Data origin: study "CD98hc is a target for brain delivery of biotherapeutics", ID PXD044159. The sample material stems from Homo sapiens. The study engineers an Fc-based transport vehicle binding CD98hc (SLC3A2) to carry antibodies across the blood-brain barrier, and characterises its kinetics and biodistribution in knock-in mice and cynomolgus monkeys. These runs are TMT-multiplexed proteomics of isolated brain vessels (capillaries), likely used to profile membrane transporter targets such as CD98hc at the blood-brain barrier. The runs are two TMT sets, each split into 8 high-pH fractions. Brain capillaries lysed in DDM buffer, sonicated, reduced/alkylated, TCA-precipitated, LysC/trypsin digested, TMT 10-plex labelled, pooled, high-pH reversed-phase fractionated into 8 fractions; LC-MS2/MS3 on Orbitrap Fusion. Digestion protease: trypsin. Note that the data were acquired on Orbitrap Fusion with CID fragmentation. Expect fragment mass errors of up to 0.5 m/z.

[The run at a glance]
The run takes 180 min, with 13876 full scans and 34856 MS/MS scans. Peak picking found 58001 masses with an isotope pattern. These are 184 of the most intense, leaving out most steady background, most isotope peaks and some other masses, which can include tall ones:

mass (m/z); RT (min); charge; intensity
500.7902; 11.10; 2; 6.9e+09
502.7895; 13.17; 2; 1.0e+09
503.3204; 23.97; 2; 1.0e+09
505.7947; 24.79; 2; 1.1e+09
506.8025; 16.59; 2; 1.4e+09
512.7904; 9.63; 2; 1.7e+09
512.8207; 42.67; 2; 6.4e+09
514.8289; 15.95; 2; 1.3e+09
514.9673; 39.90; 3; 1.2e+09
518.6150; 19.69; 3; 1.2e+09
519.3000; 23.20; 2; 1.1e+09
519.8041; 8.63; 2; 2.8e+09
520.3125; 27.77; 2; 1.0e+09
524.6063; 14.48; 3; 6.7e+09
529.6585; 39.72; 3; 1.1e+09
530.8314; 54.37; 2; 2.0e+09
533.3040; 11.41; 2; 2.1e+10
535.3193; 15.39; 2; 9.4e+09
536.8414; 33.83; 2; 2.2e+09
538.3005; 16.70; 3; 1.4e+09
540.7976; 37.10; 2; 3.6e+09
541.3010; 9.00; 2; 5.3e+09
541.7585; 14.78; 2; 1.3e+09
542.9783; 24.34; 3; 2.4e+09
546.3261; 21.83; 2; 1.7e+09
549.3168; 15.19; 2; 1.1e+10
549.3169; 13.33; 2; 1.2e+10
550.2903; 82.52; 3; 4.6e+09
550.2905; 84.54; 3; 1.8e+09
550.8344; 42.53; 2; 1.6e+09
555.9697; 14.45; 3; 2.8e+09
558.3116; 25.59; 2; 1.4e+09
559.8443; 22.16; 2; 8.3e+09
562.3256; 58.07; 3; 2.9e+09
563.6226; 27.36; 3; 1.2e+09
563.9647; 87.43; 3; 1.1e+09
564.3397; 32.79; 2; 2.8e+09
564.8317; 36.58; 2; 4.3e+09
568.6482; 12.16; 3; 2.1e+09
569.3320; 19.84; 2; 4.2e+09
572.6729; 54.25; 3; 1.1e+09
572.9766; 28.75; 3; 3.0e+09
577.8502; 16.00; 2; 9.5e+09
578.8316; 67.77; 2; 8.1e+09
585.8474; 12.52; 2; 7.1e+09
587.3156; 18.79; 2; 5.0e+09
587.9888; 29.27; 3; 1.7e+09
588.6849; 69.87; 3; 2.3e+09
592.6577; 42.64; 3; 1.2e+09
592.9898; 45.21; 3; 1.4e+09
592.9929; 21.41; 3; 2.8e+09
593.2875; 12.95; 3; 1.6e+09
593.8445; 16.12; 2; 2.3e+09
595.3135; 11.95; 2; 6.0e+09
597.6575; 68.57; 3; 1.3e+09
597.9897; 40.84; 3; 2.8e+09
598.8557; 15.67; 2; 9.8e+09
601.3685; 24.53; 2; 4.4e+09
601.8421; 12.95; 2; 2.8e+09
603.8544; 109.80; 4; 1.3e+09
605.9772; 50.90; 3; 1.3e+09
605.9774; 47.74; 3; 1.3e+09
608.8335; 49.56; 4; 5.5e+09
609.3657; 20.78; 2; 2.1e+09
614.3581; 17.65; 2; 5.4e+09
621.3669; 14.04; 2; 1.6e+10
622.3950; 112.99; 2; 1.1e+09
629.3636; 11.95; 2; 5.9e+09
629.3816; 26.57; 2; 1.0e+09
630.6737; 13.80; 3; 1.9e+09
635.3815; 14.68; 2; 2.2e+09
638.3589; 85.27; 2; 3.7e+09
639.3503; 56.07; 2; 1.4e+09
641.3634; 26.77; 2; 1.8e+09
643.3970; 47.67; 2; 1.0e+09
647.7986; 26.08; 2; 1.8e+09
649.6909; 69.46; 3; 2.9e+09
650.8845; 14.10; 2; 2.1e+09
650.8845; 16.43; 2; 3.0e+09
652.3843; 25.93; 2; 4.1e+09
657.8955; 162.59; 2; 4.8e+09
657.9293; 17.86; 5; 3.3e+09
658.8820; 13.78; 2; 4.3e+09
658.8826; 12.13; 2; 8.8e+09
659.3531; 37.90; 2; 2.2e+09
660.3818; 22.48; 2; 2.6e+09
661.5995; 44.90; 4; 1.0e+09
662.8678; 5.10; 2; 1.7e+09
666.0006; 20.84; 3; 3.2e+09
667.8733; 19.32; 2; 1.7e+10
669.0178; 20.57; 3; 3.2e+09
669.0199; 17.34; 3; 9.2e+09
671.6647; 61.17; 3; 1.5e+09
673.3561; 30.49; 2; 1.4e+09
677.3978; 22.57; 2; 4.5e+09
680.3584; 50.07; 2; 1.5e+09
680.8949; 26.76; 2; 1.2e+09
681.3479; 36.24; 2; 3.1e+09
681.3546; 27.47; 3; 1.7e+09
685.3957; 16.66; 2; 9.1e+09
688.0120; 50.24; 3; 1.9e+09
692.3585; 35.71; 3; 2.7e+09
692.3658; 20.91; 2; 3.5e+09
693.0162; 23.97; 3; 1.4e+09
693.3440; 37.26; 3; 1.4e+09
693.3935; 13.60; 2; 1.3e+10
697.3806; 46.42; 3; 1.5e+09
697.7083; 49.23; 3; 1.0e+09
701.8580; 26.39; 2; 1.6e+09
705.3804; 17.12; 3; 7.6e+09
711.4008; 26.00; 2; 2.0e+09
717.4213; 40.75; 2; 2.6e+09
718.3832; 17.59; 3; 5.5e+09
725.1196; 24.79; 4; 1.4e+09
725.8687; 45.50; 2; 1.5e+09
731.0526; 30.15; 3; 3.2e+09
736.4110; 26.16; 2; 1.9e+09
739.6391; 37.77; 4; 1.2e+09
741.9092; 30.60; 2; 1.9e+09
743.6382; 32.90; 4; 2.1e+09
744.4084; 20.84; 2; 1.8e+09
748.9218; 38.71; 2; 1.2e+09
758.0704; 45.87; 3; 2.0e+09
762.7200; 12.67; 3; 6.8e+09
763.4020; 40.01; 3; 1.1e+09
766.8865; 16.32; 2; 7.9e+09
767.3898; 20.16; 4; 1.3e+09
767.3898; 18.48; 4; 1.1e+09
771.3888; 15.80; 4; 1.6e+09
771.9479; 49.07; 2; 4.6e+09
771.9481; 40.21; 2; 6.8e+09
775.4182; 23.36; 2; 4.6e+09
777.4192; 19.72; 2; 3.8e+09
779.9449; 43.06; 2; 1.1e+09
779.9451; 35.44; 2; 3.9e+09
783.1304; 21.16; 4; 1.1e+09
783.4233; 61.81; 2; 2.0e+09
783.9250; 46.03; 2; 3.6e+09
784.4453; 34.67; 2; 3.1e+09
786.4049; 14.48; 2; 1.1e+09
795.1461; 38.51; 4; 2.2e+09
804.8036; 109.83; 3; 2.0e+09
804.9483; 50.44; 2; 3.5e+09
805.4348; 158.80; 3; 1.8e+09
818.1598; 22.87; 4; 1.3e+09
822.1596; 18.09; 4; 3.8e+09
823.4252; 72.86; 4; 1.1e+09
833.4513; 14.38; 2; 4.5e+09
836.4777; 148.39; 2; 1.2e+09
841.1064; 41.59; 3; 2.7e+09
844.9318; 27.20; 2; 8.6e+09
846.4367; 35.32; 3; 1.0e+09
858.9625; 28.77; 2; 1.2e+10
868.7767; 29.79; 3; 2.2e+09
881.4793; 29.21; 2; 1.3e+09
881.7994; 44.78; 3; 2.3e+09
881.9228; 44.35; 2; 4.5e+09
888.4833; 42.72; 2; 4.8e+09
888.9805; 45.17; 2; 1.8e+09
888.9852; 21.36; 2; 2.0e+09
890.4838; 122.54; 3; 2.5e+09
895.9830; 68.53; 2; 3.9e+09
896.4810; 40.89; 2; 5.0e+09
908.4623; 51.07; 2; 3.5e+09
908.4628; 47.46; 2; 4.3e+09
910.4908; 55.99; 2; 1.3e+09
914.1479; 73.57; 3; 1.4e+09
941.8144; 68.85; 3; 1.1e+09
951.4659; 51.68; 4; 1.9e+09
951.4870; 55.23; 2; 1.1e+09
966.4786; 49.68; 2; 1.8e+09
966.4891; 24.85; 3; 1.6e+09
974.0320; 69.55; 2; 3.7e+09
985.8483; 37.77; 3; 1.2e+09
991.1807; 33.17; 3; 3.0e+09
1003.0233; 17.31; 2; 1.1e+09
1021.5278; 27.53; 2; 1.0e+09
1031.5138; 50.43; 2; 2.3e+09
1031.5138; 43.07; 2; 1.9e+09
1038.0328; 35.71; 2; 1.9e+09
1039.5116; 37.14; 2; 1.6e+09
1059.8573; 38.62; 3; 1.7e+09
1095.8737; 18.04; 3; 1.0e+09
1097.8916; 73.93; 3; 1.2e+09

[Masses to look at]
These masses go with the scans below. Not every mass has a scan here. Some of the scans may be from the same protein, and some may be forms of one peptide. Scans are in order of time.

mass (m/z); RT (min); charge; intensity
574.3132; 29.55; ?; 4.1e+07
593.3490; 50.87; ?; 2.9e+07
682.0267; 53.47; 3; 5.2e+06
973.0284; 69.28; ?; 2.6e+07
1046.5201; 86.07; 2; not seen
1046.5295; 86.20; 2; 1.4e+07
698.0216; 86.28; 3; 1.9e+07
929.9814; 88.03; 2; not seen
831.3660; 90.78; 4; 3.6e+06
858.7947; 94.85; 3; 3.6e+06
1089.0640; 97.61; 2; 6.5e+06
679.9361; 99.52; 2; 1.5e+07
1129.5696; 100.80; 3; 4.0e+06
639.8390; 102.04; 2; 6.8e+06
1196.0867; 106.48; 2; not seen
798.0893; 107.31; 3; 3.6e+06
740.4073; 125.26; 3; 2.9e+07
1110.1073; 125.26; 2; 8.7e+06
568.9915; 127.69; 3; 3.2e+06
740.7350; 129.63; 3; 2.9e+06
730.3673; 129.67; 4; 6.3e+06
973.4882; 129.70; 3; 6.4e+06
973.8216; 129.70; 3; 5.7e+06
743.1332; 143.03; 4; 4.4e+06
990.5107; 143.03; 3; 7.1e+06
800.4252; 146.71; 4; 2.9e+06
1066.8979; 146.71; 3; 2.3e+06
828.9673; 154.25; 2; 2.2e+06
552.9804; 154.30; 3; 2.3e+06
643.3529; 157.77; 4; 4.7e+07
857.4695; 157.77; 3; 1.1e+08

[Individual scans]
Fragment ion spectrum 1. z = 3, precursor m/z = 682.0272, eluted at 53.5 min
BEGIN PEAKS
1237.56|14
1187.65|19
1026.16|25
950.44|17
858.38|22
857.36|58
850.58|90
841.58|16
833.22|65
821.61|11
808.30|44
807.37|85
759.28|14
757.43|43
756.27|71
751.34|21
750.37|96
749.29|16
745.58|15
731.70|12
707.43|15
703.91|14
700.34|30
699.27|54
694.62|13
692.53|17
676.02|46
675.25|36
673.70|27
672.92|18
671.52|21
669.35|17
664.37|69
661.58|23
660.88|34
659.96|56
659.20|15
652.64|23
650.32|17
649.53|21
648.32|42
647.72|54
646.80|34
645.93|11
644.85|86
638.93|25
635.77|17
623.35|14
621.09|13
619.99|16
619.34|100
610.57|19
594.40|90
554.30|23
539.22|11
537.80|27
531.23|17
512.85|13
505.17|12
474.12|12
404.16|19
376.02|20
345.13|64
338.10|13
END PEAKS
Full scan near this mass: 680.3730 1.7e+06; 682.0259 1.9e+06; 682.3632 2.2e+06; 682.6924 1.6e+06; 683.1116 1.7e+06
Peak identities:
345.13 y3 +P(ox)GR
474.12 y4 +E
531.23 y5 +G
699.27 y7 +PA
756.27 y8 +G
857.36 y9 +T
1237.56 y13
619.34 y13 2+
647.72 y14 2+ +G
554.30 b4
750.37 b6 +PV
807.37 b7 +G
537.80 b10 2+ +PP(ox)G
1187.65 b11 +L
594.40 b11 2+
644.85 b12 2+ +T
850.58 b17 2+
638.93 y14-H2O 2+
635.77 b12-H2O 2+
664.37 b13-H2O 2+
841.58 b17-H2O 2+
623.35 a5
676.02 p-H2O 3+
700.34 y7 M+1
751.34 b6 M+1
808.30 b7 M+1
858.38 y9 M+1
Suggested sequence: (tmt)-GPP(ox)GPVGPP(ox)GLTGPAGEP(ox)GR
Chance of being right: 35%
Could also be: anything else (65%)
Protein: Collagen alpha-1(II) chain (COL2A1, P02458), if the peptide is right

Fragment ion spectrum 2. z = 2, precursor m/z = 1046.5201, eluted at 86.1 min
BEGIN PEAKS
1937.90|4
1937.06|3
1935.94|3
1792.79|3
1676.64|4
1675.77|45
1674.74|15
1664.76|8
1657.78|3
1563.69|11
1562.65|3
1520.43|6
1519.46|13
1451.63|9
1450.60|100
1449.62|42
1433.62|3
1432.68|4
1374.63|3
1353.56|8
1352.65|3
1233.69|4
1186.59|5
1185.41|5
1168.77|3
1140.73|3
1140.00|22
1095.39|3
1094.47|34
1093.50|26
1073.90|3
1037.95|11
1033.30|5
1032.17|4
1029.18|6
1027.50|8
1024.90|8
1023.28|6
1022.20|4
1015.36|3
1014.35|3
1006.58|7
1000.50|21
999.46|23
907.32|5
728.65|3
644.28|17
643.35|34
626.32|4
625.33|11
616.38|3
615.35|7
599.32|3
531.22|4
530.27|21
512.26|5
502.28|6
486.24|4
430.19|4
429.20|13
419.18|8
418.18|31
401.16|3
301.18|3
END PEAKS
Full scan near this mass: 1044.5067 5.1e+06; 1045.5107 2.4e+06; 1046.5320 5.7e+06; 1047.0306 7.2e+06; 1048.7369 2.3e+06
Peak identities:
418.18 y4
907.32 y8
1006.58 y9 +V
1093.50 y10 +S
1352.65 y13 +GSD
1449.62 y14 +P
1562.65 y15 +L
301.18 b1 +(tmt)-A
429.20 b2 +Q
530.27 b3 +T
643.35 b4 +L
999.46 b8
1674.74 b14
1432.68 y14-NH3
512.26 b3-H2O
625.33 b4-H2O
1657.78 b14-NH3
502.28 a3
615.35 a4
419.18 y4 M+1
430.19 b2 M+1
531.22 b3 M+1
644.28 b4 M+1
1433.62 y14-NH3 M+1
Suggested sequence: (tmt)-AQTLPGSDSVSTWDGSVR
Chance of being right: 90%
Protein: Collagen alpha-1(XVIII) chain (COL18A1, P39060)

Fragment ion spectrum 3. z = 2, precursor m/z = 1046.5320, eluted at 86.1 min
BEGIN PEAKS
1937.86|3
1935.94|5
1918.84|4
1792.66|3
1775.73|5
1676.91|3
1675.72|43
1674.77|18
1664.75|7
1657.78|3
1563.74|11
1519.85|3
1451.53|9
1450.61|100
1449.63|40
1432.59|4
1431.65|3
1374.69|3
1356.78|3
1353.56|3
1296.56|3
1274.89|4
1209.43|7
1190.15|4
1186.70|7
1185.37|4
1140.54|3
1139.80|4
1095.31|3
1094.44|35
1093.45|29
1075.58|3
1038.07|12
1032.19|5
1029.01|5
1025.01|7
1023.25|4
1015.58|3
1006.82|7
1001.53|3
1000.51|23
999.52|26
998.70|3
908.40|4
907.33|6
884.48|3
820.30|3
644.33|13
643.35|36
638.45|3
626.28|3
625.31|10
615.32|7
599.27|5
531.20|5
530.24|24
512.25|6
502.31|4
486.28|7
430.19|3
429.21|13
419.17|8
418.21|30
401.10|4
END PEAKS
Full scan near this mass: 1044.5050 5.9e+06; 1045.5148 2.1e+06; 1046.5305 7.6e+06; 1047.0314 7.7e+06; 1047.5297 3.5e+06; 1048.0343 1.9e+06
The same precursor as scan 2 and at about the same time. The peaks in common include that scan's b3, b4, b8, b14, y4, y8, y10 and y14.
Peak identities:
418.21 y4
820.30 y7 +TWD
907.33 y8 +S
1093.45 y10 +SV
1449.63 y14
429.21 b2 +(tmt)-AQ
530.24 b3 +T
643.35 b4 +L
884.48 b7 +PGS
999.52 b8 +D
1674.77 b14
1075.58 y10-H2O
1431.65 y14-H2O
1432.59 y14-NH3
512.25 b3-H2O
625.31 b4-H2O
1356.78 b12-NH3
1657.78 b14-NH3
502.31 a3
615.32 a4
419.17 y4 M+1
430.19 b2 M+1
531.20 b3 M+1
644.33 b4 M+1
908.40 y8 M+1
Suggested sequence: (tmt)-AQTLPGSDSVSTWDGSVR
Chance of being right: 99%
Protein: Collagen alpha-1(XVIII) chain (COL18A1, P39060)

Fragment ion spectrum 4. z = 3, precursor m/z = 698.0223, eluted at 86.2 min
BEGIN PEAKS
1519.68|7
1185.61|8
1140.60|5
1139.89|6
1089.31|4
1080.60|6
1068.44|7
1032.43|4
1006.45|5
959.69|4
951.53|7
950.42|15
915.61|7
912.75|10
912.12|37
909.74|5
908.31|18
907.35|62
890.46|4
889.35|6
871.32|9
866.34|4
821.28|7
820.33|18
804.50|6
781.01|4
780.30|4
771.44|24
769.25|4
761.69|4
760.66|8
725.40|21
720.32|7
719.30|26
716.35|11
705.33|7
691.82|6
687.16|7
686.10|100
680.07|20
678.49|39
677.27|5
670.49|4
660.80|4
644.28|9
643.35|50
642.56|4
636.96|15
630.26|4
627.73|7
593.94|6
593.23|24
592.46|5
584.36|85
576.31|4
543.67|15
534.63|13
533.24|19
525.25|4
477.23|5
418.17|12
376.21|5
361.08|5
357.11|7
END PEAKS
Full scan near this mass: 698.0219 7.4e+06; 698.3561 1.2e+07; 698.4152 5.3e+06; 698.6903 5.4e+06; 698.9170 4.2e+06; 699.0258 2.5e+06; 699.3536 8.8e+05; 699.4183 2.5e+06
The same neutral mass as scan 3, in a different charge state and at about the same time. Shared peaks include scan 3's b4, y4, y7 and y8.
Peak identities:
361.08 y3 +SVR
418.17 y4 +G
533.24 y5 +D
719.30 y6 +W
820.33 y7 +T
907.35 y8 +S
1006.45 y9 +V
677.27 y13 2+
725.40 y14 2+ +P
643.35 b4
543.67 b9 2+
1185.61 b10 +V
593.23 b10 2+
636.96 b11 2+ +S
889.35 y8-H2O
716.35 y14-H2O 2+
534.63 b9-H2O 2+
584.36 b10-H2O 2+
678.49 b12-H2O 2+
771.44 b13-H2O 2+
950.42 b17-H2O 2+
644.28 b4 M+1
720.32 y6 M+1
821.28 y7 M+1
890.46 y8-H2O M+1
908.31 y8 M+1
Suggested sequence: (tmt)-AQTLPGSDSVSTWDGSVR
Chance of being right: 99%
Protein: Collagen alpha-1(XVIII) chain (COL18A1, P39060)

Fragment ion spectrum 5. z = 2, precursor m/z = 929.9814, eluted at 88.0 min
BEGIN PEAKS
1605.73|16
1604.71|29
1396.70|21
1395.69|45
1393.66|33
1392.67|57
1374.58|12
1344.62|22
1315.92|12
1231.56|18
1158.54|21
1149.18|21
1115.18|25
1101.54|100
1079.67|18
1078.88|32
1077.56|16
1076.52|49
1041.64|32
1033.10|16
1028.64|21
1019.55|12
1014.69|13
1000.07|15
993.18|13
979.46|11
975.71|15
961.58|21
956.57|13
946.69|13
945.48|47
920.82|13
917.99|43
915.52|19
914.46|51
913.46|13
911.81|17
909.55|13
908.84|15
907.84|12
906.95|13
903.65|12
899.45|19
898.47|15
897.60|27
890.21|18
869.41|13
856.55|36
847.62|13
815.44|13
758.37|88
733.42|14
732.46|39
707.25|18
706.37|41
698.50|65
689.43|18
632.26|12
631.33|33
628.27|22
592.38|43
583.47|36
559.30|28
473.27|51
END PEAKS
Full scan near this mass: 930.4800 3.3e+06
Peak identities:
628.27 y6
945.48 y9 +P(ox)GF
473.27 y9 2+
1101.54 y11 +GV
758.37 b6
815.44 b7 +G
914.46 b8 +V
1231.56 b11 +P(ox)GF
1344.62 y14 or b12
920.82 p-H2O 2+
915.52 b8 M+1
Suggested sequence: (tmt)-GEVGADGVP(ox)GFP(ox)GLP(ox)GR
Chance of being right: 40%
Could also be: anything else (60%)
Protein: Collagen alpha-1(XVIII) chain (COL18A1, P39060), if the peptide is right

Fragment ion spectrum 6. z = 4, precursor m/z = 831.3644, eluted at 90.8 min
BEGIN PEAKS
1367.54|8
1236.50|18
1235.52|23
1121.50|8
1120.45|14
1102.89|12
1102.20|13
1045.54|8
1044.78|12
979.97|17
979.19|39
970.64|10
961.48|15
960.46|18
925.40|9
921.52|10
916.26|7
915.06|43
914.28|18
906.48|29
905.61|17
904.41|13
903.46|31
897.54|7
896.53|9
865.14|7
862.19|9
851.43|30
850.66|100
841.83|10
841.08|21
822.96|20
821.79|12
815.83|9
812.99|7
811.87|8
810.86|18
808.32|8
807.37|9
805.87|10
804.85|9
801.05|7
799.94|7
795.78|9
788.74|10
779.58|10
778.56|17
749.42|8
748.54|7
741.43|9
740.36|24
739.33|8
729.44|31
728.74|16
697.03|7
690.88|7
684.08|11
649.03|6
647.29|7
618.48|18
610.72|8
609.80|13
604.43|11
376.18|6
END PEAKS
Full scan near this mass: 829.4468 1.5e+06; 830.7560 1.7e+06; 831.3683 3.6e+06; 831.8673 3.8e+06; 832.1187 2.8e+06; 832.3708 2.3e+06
Peak identities:
649.03 y11 2+
778.56 y13 2+ +VC(cam)
821.79 y14 2+ +S
850.66 y15 2+ +G
914.28 y16 2+ +Q
979.19 y17 2+ +E
1102.20 y19 2+ +DM
807.37 y21 3+ +GC(cam)
740.36 b4
903.46 b5 +Y
960.46 b6 +G
1120.45 b7 +C(cam)
1235.52 b8 +D
1367.54 b22-H2O 2+
904.41 b5 M+1
1121.50 b7 M+1
1236.50 b8 M+1
Suggested sequence: (tmt)-FFTDYGC(cam)DMEQGSVC(cam)TYHPGAVHC(cam)VR
Chance of being right: 99%
Protein: Sushi domain-containing protein 2 (SUSD2, Q9UGT4)

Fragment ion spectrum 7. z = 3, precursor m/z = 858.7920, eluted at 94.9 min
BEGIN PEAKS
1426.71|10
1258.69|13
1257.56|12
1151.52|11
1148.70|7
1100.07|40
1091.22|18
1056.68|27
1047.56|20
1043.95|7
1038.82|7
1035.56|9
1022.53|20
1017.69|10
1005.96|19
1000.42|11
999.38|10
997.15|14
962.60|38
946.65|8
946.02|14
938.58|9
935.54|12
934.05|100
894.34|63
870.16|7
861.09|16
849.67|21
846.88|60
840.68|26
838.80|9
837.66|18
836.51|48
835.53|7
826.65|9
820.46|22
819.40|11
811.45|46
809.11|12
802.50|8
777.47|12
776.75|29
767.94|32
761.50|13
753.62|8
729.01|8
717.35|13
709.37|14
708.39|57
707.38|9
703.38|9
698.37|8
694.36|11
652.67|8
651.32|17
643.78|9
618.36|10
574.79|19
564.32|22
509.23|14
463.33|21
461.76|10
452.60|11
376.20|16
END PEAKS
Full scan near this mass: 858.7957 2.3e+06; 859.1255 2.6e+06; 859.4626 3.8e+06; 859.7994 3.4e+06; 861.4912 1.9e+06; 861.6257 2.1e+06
Peak identities:
376.20 y1 +K(tmt)
463.33 y2 +S
564.32 y3 +T
651.32 y4 +S
708.39 y5 +G
836.51 y6 +Q
935.54 y7 +V
1022.53 y8 +S
1151.52 y9 +E
1426.71 y12 +SST
1043.95 y18 2+
698.37 b4
835.53 b5 +H
461.76 b6 2+ +S
1035.56 b7 +I
1148.70 b8 +I
574.79 b8 2+
776.75 b12 2+
820.46 b13 2+ +S
870.16 b14 2+ +V
934.05 b15 2+ +Q
962.60 b16 2+ +G
1005.96 b17 2+ +S
1056.68 b18 2+ +T
1100.07 b19 2+ +S
819.40 y6-NH3
761.50 y13-H2O 2+
703.38 b11-H2O 2+
767.94 b12-H2O 2+
811.45 b13-H2O 2+
861.09 b14-H2O 2+
997.15 b17-H2O 2+
1047.56 b18-H2O 2+
1091.22 b19-H2O 2+
618.36 b9 2+ or y10-NH3 2+
709.37 y5 M+1
837.66 y6 M+1
Suggested sequence: (tmt)-EEPLHSIISSTESVQGSTSK(tmt)
Chance of being right: 99%
Protein: Heat shock protein 75 kDa, mitochondrial (TRAP1, Q12931)

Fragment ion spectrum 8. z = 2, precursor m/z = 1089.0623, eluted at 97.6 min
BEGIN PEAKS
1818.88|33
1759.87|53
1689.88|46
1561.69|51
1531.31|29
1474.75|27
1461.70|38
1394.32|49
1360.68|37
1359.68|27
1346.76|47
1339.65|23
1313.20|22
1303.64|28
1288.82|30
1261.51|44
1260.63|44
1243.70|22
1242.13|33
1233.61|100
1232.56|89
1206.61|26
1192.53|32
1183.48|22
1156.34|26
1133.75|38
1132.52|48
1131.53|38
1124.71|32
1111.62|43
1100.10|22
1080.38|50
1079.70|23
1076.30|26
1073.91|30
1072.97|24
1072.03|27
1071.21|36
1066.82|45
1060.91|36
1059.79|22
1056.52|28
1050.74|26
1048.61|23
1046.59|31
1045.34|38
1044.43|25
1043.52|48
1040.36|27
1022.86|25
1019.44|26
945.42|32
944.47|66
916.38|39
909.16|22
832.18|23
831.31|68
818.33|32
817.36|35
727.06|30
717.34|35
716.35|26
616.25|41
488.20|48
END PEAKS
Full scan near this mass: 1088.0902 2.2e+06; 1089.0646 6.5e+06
Peak identities:
716.35 y6
817.36 y7 +T
916.38 y8 +V
1132.52 y10 +SQ(deam)
1233.61 y11 +T
1346.76 y12 +I
1474.75 y13 +Q
1561.69 y14 +S
1689.88 y15 +Q
1818.88 y16 +E
488.20 b2 +(tmt)-EE
616.25 b3 +Q
831.31 b5 +SQ
944.47 b6 +I
1261.51 b9 +TSQ(deam)
1360.68 b10 +V
1461.70 b11 +T
1759.87 b14 +GQI
1045.34 b7 or y9
1080.38 p-H2O 2+
832.18 b5 M+1
945.42 b6 M+1
Suggested sequence: (tmt)-EEQSQITSQ(deam)VTGQIGWR
Chance of being right: 35%
Could also be: (tmt)-EEQSQ(deam)ITSQVTGQIGWR (20%); anything else (45%)
Same sequence; the site is what is uncertain.
Protein: AP-2 complex subunit mu (AP2M1, Q96CW1), if the peptide is right

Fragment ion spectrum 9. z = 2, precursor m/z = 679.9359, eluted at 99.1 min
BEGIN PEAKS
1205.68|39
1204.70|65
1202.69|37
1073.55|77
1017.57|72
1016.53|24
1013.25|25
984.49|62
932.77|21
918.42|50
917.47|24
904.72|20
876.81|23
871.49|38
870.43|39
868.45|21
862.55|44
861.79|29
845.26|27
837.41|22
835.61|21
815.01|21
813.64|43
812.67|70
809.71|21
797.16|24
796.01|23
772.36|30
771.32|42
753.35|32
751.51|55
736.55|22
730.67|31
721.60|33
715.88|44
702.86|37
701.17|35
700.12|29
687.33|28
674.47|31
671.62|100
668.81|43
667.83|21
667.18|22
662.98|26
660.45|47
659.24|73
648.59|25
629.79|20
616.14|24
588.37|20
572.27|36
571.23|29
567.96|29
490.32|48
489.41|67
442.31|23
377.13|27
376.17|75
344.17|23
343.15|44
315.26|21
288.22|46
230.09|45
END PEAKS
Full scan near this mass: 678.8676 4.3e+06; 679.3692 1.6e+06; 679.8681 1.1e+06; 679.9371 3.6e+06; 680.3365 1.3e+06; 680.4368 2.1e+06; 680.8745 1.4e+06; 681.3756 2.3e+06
Peak identities:
376.17 y1 +K(tmt)
489.41 y2 +L
588.37 y3 +V
659.24 y4 +A
917.47 y6 +EE
1016.53 y7 +V
343.15 b1 +(tmt)-I
442.31 b2 +V
571.23 b3 +E
771.32 b5 +EA
870.43 b6 +V
753.35 b5-H2O
315.26 a1
377.13 y1 M+1
Suggested sequence: (tmt)-IVEEAVLK(tmt)
Chance of being right: 98%
Protein: Phosphatidylinositol 4-kinase alpha (PI4KA, P42356) (or a close relative)

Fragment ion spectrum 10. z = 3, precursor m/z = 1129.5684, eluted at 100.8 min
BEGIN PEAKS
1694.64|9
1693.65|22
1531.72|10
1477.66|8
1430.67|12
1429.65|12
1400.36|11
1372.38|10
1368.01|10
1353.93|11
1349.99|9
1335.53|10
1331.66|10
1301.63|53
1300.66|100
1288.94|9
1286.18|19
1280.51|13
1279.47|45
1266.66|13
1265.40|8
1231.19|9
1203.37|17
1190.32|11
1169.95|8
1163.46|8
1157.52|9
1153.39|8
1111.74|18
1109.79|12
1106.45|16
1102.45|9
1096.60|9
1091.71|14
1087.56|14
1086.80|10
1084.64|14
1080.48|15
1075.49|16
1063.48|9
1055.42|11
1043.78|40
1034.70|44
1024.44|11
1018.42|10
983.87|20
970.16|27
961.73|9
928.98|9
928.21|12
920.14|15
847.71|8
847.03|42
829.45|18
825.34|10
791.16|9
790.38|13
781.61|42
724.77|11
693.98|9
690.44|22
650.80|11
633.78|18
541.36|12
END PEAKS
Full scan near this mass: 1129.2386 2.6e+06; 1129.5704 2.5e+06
Peak identities:
1018.42 y9
1075.49 y10 +G
1203.37 y12 +GA
1300.66 y13 +P
650.80 y13 2+
1429.65 y14 +E
1693.65 y16 +YT
1279.47 y24 2+
829.45 b6
1266.66 b10
633.78 b10 2+
690.44 b11 2+ +I
790.38 b13 2+ +SL
1043.78 b17 2+
1368.01 b24 2+
970.16 b16-H2O 2+
1034.70 b17-H2O 2+
1111.74 b19-H2O 2+
847.03 b14 2+ or y16 2+
1301.63 y13 M+1
1430.67 y14 M+1
1694.64 y16 M+1
Suggested sequence: (tmt)-LSGVQDGHQDISLLYTEPGAGQTHTAASFR at M+1
Chance of being right: 90%
Protein: Collagen alpha-1(XVIII) chain (COL18A1, P39060)

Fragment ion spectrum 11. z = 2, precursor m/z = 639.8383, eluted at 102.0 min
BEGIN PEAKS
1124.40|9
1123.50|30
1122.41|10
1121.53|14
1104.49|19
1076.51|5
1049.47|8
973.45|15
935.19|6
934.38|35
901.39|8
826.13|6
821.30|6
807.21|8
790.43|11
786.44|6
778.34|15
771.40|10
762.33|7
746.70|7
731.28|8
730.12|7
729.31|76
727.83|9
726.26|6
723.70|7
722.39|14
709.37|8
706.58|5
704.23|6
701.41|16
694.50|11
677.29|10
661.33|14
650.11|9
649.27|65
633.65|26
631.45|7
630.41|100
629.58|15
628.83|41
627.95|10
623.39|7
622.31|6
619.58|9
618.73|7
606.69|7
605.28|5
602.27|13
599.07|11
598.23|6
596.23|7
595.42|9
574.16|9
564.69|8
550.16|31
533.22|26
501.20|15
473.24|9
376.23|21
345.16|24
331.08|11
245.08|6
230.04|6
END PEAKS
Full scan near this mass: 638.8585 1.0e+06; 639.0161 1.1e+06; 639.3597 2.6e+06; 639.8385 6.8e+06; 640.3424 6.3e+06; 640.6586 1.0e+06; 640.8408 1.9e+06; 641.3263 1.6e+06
Peak identities:
550.16 y4
649.27 y5 +V
778.34 y6 +E
934.38 y8 +GV
345.16 b1 +(tmt)-D
501.20 b3 +GV
729.31 b5 +EV
973.45 b7 +PF
1104.49 b8 +M
533.22 y4-NH3
473.24 a3
602.27 a4
1076.51 a8
650.11 y5 M+1
730.12 b5 M+1
935.19 y8 M+1
Suggested sequence: (tmt)-DGVEVPFMR
Chance of being right: 99%
Protein: Phosphatidylinositol 4-kinase alpha (PI4KA, P42356)

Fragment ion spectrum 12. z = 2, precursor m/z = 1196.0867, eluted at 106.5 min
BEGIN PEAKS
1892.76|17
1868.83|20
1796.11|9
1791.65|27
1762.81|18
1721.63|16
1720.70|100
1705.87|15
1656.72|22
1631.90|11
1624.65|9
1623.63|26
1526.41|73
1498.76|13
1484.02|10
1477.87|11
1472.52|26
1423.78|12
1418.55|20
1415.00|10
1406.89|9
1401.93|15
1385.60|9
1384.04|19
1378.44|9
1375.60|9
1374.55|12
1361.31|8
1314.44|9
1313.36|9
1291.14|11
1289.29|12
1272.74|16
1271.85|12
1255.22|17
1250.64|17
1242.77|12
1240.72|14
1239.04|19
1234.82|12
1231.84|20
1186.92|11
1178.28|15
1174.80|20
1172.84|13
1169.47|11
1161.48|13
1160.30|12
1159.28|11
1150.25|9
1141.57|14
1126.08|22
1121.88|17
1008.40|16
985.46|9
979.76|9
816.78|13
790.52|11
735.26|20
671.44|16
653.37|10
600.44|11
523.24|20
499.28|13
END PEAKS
Peak identities:
523.24 y4
735.26 y6 +PD
1008.40 y8 +C(cam)I
1250.64 y10 +IE
1623.63 y14
1720.70 y15 +P
1791.65 y16 +A
1892.76 y17 +T
499.28 b3 +(tmt)-VVA
600.44 b4 +T
671.44 b5 +A
985.46 b8 +PGC(cam)
1141.57 b10 +GV
1656.72 b14
1868.83 b16 +PD
653.37 b5-H2O
1186.92 p-H2O 2+
1624.65 y14 M+1
1721.63 y15 M+1
Suggested sequence: (tmt)-VVATAPGC(cam)GVIEC(cam)IPDC(cam)TSR
Chance of being right: 90%
Protein: Phosphatidylinositol 4-kinase alpha (PI4KA, P42356) (or a close relative)

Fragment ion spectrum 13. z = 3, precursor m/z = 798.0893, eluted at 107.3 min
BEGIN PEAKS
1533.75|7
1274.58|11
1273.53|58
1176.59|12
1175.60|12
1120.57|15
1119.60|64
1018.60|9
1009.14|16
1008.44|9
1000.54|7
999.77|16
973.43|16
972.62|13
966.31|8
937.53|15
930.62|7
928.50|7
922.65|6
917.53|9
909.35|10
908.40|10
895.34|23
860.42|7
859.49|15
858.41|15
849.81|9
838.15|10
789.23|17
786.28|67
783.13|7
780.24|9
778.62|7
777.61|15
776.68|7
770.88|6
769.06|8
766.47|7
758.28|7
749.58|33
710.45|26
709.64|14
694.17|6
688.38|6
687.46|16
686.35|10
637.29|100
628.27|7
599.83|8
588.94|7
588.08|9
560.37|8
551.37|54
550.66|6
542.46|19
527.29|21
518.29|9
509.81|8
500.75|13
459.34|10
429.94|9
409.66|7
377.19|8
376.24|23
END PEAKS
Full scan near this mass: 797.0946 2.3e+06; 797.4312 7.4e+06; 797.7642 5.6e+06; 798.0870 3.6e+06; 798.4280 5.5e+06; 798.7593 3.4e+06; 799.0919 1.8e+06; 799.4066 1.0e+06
Peak identities:
694.17 y6
895.34 y9 +GGS
966.31 y10 +A
1176.59 y12 +PL
1273.53 y13 +P
637.29 y13 2+
527.29 b3 +(tmt)-LP(ox)A
409.66 b6 2+ +PPP
917.53 b7 +V
459.34 b7 2+
1018.60 b8 +T
509.81 b8 2+
1119.60 b9 +T
560.37 b9 2+
749.58 b13 2+
849.81 b16 2+ +GGS
1008.44 b19 2+ +STE
628.27 y13-H2O 2+
769.06 b14-H2O 2+
999.77 b19-H2O 2+
1120.57 b9 M+1
1274.58 y13 M+1
Suggested sequence: (tmt)-LP(ox)APPPVTTPPLAGGSSTEDSR
Chance of being right: 30%
Could also be: anything else (70%)
Protein: Collagen alpha-1(XVIII) chain (COL18A1, P39060), if the peptide is right

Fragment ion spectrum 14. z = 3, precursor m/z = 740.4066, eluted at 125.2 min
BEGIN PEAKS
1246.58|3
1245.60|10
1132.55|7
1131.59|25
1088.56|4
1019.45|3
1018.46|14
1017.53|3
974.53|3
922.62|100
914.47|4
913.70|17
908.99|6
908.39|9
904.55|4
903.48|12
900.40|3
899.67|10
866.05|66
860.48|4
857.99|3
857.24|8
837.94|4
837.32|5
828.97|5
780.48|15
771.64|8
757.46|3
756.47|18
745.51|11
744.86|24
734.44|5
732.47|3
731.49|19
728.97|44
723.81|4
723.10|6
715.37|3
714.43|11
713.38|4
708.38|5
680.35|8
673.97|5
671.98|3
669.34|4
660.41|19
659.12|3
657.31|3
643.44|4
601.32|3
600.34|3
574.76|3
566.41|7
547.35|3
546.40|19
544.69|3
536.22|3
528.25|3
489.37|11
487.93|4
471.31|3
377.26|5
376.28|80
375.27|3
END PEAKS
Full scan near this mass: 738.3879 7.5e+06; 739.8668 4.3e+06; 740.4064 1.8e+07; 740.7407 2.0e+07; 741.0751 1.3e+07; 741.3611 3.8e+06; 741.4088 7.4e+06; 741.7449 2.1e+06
Peak identities:
376.28 y1 +K(tmt)
489.37 y2 +I
546.40 y3 +G
660.41 y4 +N
731.49 y5 +A
860.48 y6 +E
974.53 y7 +N
1088.56 y8 +N
600.34 b3 +(tmt)-IQE
657.31 b4 +G
756.47 b5 +V
903.48 b6 +F
1018.46 b7 +D
1131.59 b8 +I
566.41 b8 2+
1245.60 b9 +N
680.35 b10 2+ +N
744.86 b11 2+ +E
780.48 b12 2+ +A
866.05 b14 2+ +NG
922.62 b15 2+ +I
643.44 y4-NH3
714.43 y5-NH3
771.64 b12-H2O 2+
913.70 b15-H2O 2+
377.26 y1 M+1
547.35 y3 M+1
715.37 y5-NH3 M+1
757.46 b5 M+1
904.55 b6 M+1
1019.45 b7 M+1
1132.55 b8 M+1
1246.58 b9 M+1
Suggested sequence: (tmt)-IQEGVFDINNEANGIK(tmt)
Chance of being right: 99%
Protein: Ras-related protein Rab-2A (RAB2A, P61019)

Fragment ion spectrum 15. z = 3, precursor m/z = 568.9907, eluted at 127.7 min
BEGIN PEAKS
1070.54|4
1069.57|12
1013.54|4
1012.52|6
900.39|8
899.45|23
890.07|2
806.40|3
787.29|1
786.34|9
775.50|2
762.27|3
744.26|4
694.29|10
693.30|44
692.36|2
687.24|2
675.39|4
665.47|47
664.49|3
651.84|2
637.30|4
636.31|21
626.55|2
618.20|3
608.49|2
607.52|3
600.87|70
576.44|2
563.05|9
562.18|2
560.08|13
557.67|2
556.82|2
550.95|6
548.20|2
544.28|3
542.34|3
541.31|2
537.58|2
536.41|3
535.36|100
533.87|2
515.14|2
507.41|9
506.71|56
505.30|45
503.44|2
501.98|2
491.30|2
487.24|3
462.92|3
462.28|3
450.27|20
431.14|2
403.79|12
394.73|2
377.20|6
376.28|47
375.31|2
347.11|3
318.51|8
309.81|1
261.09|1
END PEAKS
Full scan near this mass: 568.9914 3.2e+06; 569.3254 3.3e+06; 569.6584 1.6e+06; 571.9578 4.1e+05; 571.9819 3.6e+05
Peak identities:
376.28 y1 +K(tmt)
899.45 y5
450.27 y5 2+
1012.52 y6 +I
506.71 y6 2+
1069.57 y7 +G
535.36 y7 2+
636.31 b3 +(tmt)-YRS
693.30 b4 +G
347.11 b4 2+
806.40 b5 +I
403.79 b5 2+
665.47 b9 2+
505.30 y2-H2O
675.39 b4-H2O
563.05 p-H2O 3+
377.20 y1 M+1
637.30 b3 M+1
694.29 b4 M+1
900.39 y5 M+1
1013.54 y6 M+1
1070.54 y7 M+1
Suggested sequence: (tmt)-YRSGIRGYM(ox)K(tmt)
Chance of being right: 30%
Could also be: anything else (70%)
Protein: Acetyl-CoA carboxylase 2 (ACACB, O00763), if the peptide is right

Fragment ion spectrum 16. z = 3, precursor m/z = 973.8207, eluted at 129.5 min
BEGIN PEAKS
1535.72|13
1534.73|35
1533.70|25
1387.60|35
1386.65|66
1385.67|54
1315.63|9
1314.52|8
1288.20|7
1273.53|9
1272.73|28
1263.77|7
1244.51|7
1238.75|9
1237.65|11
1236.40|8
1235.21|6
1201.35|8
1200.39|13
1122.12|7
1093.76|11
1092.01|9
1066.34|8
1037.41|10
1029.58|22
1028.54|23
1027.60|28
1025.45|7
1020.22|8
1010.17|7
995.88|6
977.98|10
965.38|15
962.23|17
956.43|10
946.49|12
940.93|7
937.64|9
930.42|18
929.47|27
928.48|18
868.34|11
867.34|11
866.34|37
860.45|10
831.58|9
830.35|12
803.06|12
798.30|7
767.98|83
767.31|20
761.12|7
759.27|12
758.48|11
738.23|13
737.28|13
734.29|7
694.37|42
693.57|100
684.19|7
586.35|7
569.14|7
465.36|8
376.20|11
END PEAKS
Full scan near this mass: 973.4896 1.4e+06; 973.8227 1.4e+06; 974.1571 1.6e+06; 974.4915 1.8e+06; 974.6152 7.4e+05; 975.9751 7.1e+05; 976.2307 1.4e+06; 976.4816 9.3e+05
Peak identities:
376.20 y1 +K(tmt)
737.28 y4 +C(cam)NS
866.34 y5 +E
965.38 y6 +V
1236.40 y9 +DGV
1533.70 y12 +PAE
767.31 y12 2+
803.06 y13 2+ +A
860.45 y14 2+ +N(deam)
946.49 y16 2+ +GD
995.88 y17 2+ +V
586.35 b3 +(tmt)-C(cam)PV
830.35 b5 +ML
929.47 b6 +V
465.36 b6 2+
1315.63 b10
1386.65 b11 +A
693.57 b11 2+
928.48 b16 2+
977.98 b17 2+ +V
1027.60 b18 2+ +V
1092.01 b19 2+ +E
1272.73 b22 2+ +C(cam)NS
758.48 y12-H2O 2+
867.34 y5 M+1
930.42 b6 M+1
1387.60 b11 M+1
Suggested sequence: (tmt)-C(cam)PVMLVVGDN(deam)APAEDGVVEC(cam)NSK(tmt)
Chance of being right: 85%
Could also be: anything else (15%)
Protein: Protein NDRG4 (NDRG4, Q9ULP0)

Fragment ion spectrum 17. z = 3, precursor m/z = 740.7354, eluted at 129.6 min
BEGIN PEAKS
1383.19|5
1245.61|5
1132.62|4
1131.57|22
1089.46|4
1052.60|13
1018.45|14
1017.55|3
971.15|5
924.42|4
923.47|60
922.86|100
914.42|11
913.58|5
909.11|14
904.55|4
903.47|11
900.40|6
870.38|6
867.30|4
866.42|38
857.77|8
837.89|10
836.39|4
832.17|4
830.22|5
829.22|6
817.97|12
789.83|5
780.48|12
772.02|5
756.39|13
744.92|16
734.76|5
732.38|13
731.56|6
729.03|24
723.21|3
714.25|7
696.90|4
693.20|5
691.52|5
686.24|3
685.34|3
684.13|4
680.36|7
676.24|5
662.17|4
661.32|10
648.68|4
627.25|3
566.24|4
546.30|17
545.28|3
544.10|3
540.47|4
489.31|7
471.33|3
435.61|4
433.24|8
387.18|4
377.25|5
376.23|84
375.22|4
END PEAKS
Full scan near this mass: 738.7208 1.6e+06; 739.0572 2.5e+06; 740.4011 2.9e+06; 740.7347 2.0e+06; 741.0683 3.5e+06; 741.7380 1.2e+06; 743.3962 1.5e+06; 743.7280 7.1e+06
Compared with scan 14, this peptide measures about 0.99 Da heavier. Recurring here: scan 14's b10 2+, b11 2+, b12 2+, b14 2+, b15 2+, y1, y2 and y3.
Peak identities:
376.23 y1 +K(tmt)
489.31 y2 +I
546.30 y3 +G
661.32 y4 +N(deam)
732.38 y5 +A
1089.46 y8 +NNE
756.39 b5
903.47 b6 +F
1018.45 b7 +D
1131.57 b8 +I
566.24 b8 2+
1245.61 b9 +N
680.36 b10 2+ +N
744.92 b11 2+ +E
780.48 b12 2+ +A
837.89 b13 2+ +N(deam)
866.42 b14 2+ +G
922.86 b15 2+ +I
914.42 b15-H2O 2+ or b15-NH3 2+
377.25 y1 M+1
662.17 y4 M+1
904.55 b6 M+1
1132.62 b8 M+1
Suggested sequence: (tmt)-IQEGVFDINNEAN(deam)GIK(tmt)
Chance of being right: 99%
Protein: Ras-related protein Rab-2A (RAB2A, P61019)

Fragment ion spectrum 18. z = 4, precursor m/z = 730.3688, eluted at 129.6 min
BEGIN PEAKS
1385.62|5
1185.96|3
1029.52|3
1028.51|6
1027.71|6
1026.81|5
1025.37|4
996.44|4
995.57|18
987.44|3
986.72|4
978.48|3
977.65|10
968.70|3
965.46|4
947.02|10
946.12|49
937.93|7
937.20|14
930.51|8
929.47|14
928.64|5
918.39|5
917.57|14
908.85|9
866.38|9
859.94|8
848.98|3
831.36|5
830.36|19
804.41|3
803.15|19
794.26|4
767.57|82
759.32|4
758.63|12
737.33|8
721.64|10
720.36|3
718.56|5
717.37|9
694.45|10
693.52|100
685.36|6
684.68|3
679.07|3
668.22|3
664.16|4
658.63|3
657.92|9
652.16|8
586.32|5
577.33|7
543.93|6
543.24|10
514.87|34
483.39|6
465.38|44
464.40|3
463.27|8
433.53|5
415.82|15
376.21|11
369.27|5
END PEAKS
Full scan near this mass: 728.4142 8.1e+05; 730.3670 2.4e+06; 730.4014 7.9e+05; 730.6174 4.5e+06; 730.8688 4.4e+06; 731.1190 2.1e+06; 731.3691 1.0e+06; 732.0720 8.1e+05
Relative to scan 16, the neutral mass is about 0.99 Da lighter. The peaks in common include scan 16's y1, y4, y5, y6, y12 2+, y13 2+, y16 2+ and y17 2+.
Peak identities:
376.21 y1 +K(tmt)
463.27 y2 +S
577.33 y3 +N
737.33 y4 +C(cam)
369.27 y4 2+
866.38 y5 +E
965.46 y6 +V
483.39 y6 2+
767.57 y12 2+
803.15 y13 2+ +A
859.94 y14 2+ +N
917.57 y15 2+ +D
946.12 y16 2+ +G
995.57 y17 2+ +V
586.32 b3 +(tmt)-C(cam)PV
717.37 b4 +M
830.36 b5 +L
415.82 b5 2+
929.47 b6 +V
465.38 b6 2+
514.87 b7 2+ +V
543.24 b8 2+ +G
657.92 b10 2+ +DN
1385.62 b11 +A
693.52 b11 2+
977.65 b17 2+
720.36 y4-NH3
908.85 y15-NH3 2+ or y15-H2O 2+
464.40 y2 M+1
718.56 b4 M+1
831.36 b5 M+1
930.51 b6 M+1
Suggested sequence: (tmt)-C(cam)PVMLVVGDNAPAEDGVVEC(cam)NSK(tmt)
Chance of being right: 99%
Protein: Protein NDRG4 (NDRG4, Q9ULP0)

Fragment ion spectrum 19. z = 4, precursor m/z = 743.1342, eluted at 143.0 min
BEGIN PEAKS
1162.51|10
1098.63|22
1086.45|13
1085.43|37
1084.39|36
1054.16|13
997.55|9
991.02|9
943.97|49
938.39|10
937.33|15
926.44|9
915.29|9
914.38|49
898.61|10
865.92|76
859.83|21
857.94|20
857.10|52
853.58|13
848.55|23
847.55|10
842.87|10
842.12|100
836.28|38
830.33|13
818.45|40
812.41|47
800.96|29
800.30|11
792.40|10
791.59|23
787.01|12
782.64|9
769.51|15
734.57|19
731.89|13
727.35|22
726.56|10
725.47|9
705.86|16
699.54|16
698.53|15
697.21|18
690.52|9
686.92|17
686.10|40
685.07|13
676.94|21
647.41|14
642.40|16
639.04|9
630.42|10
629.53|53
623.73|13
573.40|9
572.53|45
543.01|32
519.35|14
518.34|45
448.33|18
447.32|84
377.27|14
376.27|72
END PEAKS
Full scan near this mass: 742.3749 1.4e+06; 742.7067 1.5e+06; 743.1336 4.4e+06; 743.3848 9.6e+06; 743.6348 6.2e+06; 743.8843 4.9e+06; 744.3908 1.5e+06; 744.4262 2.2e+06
Peak identities:
376.27 y1 +K(tmt)
447.32 y2 +A
518.34 y3 +A
647.41 y4 +E
572.53 y9 2+
629.53 y10 2+ +N
686.10 y11 2+ +L
787.01 y13 2+ +TT
943.97 y16 2+ +PSE
727.35 b6
1084.39 b9 +PLF
543.01 b9 2+
699.54 b12 2+ +PSE
800.30 b14 2+ +TT
857.10 b15 2+ +L
914.38 b16 2+ +N
377.27 y1 M+1
448.33 y2 M+1
519.35 y3 M+1
Suggested sequence: HDPTFEPLFPSETTLNPSLAQEAAK(tmt)
Chance of being right: 90%
Protein: Sushi domain-containing protein 2 (SUSD2, Q9UGT4)

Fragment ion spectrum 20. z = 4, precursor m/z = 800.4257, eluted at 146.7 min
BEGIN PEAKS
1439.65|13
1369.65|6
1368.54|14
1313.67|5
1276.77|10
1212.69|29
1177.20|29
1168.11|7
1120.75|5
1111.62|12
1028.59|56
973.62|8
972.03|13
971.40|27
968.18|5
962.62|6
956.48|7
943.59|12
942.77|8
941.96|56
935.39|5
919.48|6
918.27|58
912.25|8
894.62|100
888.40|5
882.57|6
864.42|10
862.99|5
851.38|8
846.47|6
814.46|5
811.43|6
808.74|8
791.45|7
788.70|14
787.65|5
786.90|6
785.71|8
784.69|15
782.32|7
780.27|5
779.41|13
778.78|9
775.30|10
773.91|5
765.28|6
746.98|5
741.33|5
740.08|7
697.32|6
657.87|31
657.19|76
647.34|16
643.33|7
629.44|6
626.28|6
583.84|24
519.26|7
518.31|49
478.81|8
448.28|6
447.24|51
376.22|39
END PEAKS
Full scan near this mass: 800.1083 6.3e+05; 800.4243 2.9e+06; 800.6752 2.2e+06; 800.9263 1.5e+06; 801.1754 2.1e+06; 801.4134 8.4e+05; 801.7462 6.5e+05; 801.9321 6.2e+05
Against scan 19, this peptide measures about 229.17 Da heavier. Shared peaks include that scan's y1, y2, y3, y4 and y16 2+. Shifted by that mass, divided by the ion's charge: that scan's b6 to 956.48, b9 to 1313.67, b9 2+ to 657.19, b15 2+ to 971.40, b16 2+ to 1028.59.
Peak identities:
376.22 y1 +K(tmt)
447.24 y2 +A
518.31 y3 +A
647.34 y4 +E
775.30 y5 +Q
846.47 y6 +A
851.38 y14 2+
943.59 y16 2+ +PS
956.48 b6
478.81 b6 2+
583.84 b8 2+ +PL
1313.67 b9 +F
657.19 b9 2+
864.42 b13 2+
971.40 b15 2+ +TL
1028.59 b16 2+ +N
1120.75 b18 2+ +PS
1177.20 b19 2+ +L
1212.69 b20 2+ +A
1276.77 b21 2+ +Q
1111.62 b18-H2O 2+
1168.11 b19-H2O 2+
448.28 y2 M+1
519.26 y3 M+1
Suggested sequence: (tmt)-HDPTFEPLFPSETTLNPSLAQEAAK(tmt)
Chance of being right: 99%
Protein: Sushi domain-containing protein 2 (SUSD2, Q9UGT4)

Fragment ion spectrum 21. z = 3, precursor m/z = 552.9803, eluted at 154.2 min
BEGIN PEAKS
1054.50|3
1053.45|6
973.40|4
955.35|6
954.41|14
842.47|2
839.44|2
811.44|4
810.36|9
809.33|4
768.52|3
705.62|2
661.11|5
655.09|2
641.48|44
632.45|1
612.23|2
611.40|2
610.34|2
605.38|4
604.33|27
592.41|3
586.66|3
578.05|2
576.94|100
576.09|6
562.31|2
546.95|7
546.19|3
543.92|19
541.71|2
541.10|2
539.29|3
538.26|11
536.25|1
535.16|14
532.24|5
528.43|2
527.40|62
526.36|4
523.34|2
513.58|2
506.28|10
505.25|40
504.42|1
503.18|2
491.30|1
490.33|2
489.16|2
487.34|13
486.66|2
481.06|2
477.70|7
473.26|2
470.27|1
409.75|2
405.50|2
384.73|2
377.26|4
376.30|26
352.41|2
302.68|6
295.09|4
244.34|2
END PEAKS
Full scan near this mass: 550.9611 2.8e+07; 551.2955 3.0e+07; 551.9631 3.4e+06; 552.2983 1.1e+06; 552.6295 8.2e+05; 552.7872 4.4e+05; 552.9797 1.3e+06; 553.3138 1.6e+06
Peak identities:
376.30 y1 +K(tmt)
505.25 y2 +E
604.33 y3 +V
302.68 y3 2+
409.75 y5 2+ +DV
839.44 b5
954.41 b6 +D
477.70 b6 2+
1053.45 b7 +V
527.40 b7 2+
576.94 b8 2+ +V
641.48 b9 2+ +E
487.34 y2-H2O
377.26 y1 M+1
506.28 y2 M+1
605.38 y3 M+1
955.35 b6 M+1
1054.50 b7 M+1
Suggested sequence: (tmt)-YN(deam)FIADVVEK(tmt)
Chance of being right: 90%
Protein: Serine protease HTRA1 (HTRA1, Q92743) (or a close relative)

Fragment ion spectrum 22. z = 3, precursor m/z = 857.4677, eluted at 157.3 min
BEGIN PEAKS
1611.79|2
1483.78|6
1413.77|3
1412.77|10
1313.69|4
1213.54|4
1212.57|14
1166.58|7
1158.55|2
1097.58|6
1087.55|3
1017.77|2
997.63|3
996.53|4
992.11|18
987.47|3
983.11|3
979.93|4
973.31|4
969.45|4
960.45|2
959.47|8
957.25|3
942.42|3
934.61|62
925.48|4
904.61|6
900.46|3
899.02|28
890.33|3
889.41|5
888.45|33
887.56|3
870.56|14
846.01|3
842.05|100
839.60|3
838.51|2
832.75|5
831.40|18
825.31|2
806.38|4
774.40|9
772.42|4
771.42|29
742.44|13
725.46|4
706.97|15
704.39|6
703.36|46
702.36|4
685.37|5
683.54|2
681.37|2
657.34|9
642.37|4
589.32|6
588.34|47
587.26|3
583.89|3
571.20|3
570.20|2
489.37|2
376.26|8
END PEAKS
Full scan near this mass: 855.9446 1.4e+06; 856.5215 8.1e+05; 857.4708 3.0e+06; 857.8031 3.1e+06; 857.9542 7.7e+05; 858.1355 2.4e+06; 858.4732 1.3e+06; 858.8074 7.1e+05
Peak identities:
376.26 y1 +K(tmt)
588.34 y3 +PD
703.36 y4 +D
774.40 y5 +A
831.40 y6 +G
888.45 y7 +G
959.47 y8 +A
1087.55 y9 +Q
1158.55 y10 +A
900.46 y17 2+
642.37 b4
771.42 b5 +E
925.48 b7 +PG
996.53 b8 +A
1166.58 b10 +GL
1313.69 b11 +F
657.34 b11 2+
1412.77 b12 +V
706.97 b12 2+
1483.78 b13 +A
742.44 b13 2+
1611.79 b14 +Q
806.38 b14 2+
842.05 b15 2+ +A
870.56 b16 2+ +G
899.02 b17 2+ +G
934.61 b18 2+ +A
992.11 b19 2+ +D
685.37 y4-H2O
942.42 y8-NH3
983.11 b19-H2O 2+
589.32 y3 M+1
704.39 y4 M+1
772.42 b5 M+1
889.41 y7 M+1
960.45 y8 M+1
997.63 b8 M+1
1413.77 b12 M+1
Suggested sequence: (tmt)-GLELEPGAGLFVAQAGGADPDK(tmt)
Chance of being right: 99%
Protein: Collagen alpha-1(XVIII) chain (COL18A1, P39060)

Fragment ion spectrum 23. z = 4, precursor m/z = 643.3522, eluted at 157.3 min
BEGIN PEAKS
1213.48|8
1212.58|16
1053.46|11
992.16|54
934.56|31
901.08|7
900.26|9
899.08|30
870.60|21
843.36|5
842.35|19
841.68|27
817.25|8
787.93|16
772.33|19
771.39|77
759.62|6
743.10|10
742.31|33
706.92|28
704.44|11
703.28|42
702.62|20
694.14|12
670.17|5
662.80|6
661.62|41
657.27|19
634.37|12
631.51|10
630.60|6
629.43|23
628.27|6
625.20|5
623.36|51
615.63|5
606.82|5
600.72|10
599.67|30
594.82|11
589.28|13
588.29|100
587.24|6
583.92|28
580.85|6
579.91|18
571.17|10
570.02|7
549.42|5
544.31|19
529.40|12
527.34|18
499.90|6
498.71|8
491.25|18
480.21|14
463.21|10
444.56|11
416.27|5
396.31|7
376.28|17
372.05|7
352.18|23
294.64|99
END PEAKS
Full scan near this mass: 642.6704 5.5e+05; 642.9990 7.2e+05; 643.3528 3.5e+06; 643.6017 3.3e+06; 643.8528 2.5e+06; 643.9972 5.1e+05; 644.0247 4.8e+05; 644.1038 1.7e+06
The same neutral mass as scan 22, at another charge and at about the same time. Recurring here: scan 22's b15 2+, b16 2+, b17 2+, b18 2+, b19 2+, y1, y3 and y4.
Peak identities:
376.28 y1 +K(tmt)
491.25 y2 +D
588.29 y3 +P
294.64 y3 2+
703.28 y4 +D
352.18 y4 2+
416.27 y6 2+ +GA
480.21 y8 2+ +AG
544.31 y9 2+ +Q
579.91 y10 2+ +A
629.43 y11 2+ +V
702.62 y12 2+ +F
759.62 y13 2+ +L
787.93 y14 2+ +G
529.40 b3 +(tmt)-GLE
771.39 b5 +LE
1053.46 b9
657.27 b11 2+ +LF
706.92 b12 2+ +V
742.31 b13 2+ +A
842.35 b15 2+ +QA
870.60 b16 2+ +G
899.08 b17 2+ +G
934.56 b18 2+ +A
992.16 b19 2+ +D
589.28 y3 M+1
704.44 y4 M+1
772.33 b5 M+1
Suggested sequence: (tmt)-GLELEPGAGLFVAQAGGADPDK(tmt)
Chance of being right: 99%
Protein: Collagen alpha-1(XVIII) chain (COL18A1, P39060)

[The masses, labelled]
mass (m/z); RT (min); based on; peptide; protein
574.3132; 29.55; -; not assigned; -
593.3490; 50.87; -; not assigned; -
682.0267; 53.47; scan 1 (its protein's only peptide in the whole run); (tmt)-GPP(ox)GPVGPP(ox)GLTGPAGEP(ox)GR (only a guess); COL2A1, if the peptide is right (rests on one peptide)
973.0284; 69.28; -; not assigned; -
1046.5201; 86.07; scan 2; (tmt)-AQTLPGSDSVSTWDGSVR; COL18A1
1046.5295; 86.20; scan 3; (tmt)-AQTLPGSDSVSTWDGSVR; COL18A1
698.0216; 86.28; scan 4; (tmt)-AQTLPGSDSVSTWDGSVR; COL18A1
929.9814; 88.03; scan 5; (tmt)-GEVGADGVP(ox)GFP(ox)GLP(ox)GR (only a guess); COL18A1, if the peptide is right
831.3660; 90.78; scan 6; (tmt)-FFTDYGC(cam)DMEQGSVC(cam)TYHPGAVHC(cam)VR; SUSD2
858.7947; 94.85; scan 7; (tmt)-EEPLHSIISSTESVQGSTSK(tmt); TRAP1
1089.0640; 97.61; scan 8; (tmt)-EEQSQITSQ(deam)VTGQIGWR (only a guess); AP2M1, if the peptide is right
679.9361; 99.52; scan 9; (tmt)-IVEEAVLK(tmt); PI4KA (or a close relative)
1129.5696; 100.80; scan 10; (tmt)-LSGVQDGHQDISLLYTEPGAGQTHTAASFR at M+1; COL18A1
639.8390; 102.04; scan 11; (tmt)-DGVEVPFMR; PI4KA
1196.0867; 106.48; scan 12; (tmt)-VVATAPGC(cam)GVIEC(cam)IPDC(cam)TSR; PI4KA (or a close relative)
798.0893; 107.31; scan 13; (tmt)-LP(ox)APPPVTTPPLAGGSSTEDSR (only a guess); COL18A1, if the peptide is right
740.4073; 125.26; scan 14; (tmt)-IQEGVFDINNEANGIK(tmt); RAB2A
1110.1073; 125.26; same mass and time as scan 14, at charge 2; (tmt)-IQEGVFDINNEANGIK(tmt); RAB2A
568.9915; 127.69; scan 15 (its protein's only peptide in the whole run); (tmt)-YRSGIRGYM(ox)K(tmt) (only a guess); ACACB, if the peptide is right (rests on one peptide)
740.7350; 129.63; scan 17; (tmt)-IQEGVFDINNEAN(deam)GIK(tmt); RAB2A
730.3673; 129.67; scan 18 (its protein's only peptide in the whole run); (tmt)-C(cam)PVMLVVGDNAPAEDGVVEC(cam)NSK(tmt); NDRG4 (rests on one peptide)
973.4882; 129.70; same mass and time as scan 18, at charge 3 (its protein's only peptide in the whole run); (tmt)-C(cam)PVMLVVGDNAPAEDGVVEC(cam)NSK(tmt); NDRG4 (rests on one peptide)
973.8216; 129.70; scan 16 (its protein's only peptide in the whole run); (tmt)-C(cam)PVMLVVGDN(deam)APAEDGVVEC(cam)NSK(tmt); NDRG4 (rests on one peptide)
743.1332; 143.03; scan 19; HDPTFEPLFPSETTLNPSLAQEAAK(tmt); SUSD2
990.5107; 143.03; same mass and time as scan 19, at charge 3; HDPTFEPLFPSETTLNPSLAQEAAK(tmt); SUSD2
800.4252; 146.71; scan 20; (tmt)-HDPTFEPLFPSETTLNPSLAQEAAK(tmt); SUSD2
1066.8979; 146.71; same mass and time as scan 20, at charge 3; (tmt)-HDPTFEPLFPSETTLNPSLAQEAAK(tmt); SUSD2
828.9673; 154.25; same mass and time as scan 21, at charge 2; (tmt)-YN(deam)FIADVVEK(tmt); HTRA1 (or a close relative)
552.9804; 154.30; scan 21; (tmt)-YN(deam)FIADVVEK(tmt); HTRA1 (or a close relative)
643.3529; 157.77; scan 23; (tmt)-GLELEPGAGLFVAQAGGADPDK(tmt); COL18A1
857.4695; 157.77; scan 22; (tmt)-GLELEPGAGLFVAQAGGADPDK(tmt); COL18A1

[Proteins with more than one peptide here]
- Scans 2, 3, 4, 10, 22 and 23: 3 peptides of Collagen alpha-1(XVIII) chain (COL18A1, P39060). These scans cover residues 540-569, 609-630 and 725-742 of its 1754 residues. Scans 5 and 13 may belong here too.
- Scans 6, 19 and 20: 2 peptides of Sushi domain-containing protein 2 (SUSD2, Q9UGT4). These scans cover residues 327-352 and 657-681 of its 822 residues.
- Scans 9, 11 and 12: 3 peptides of Phosphatidylinositol 4-kinase alpha (PI4KA, P42356). These scans cover residues 339-346, 1242-1250 and 1886-1905 of its 2102 residues. 2 of the peptides could also come from a close relative.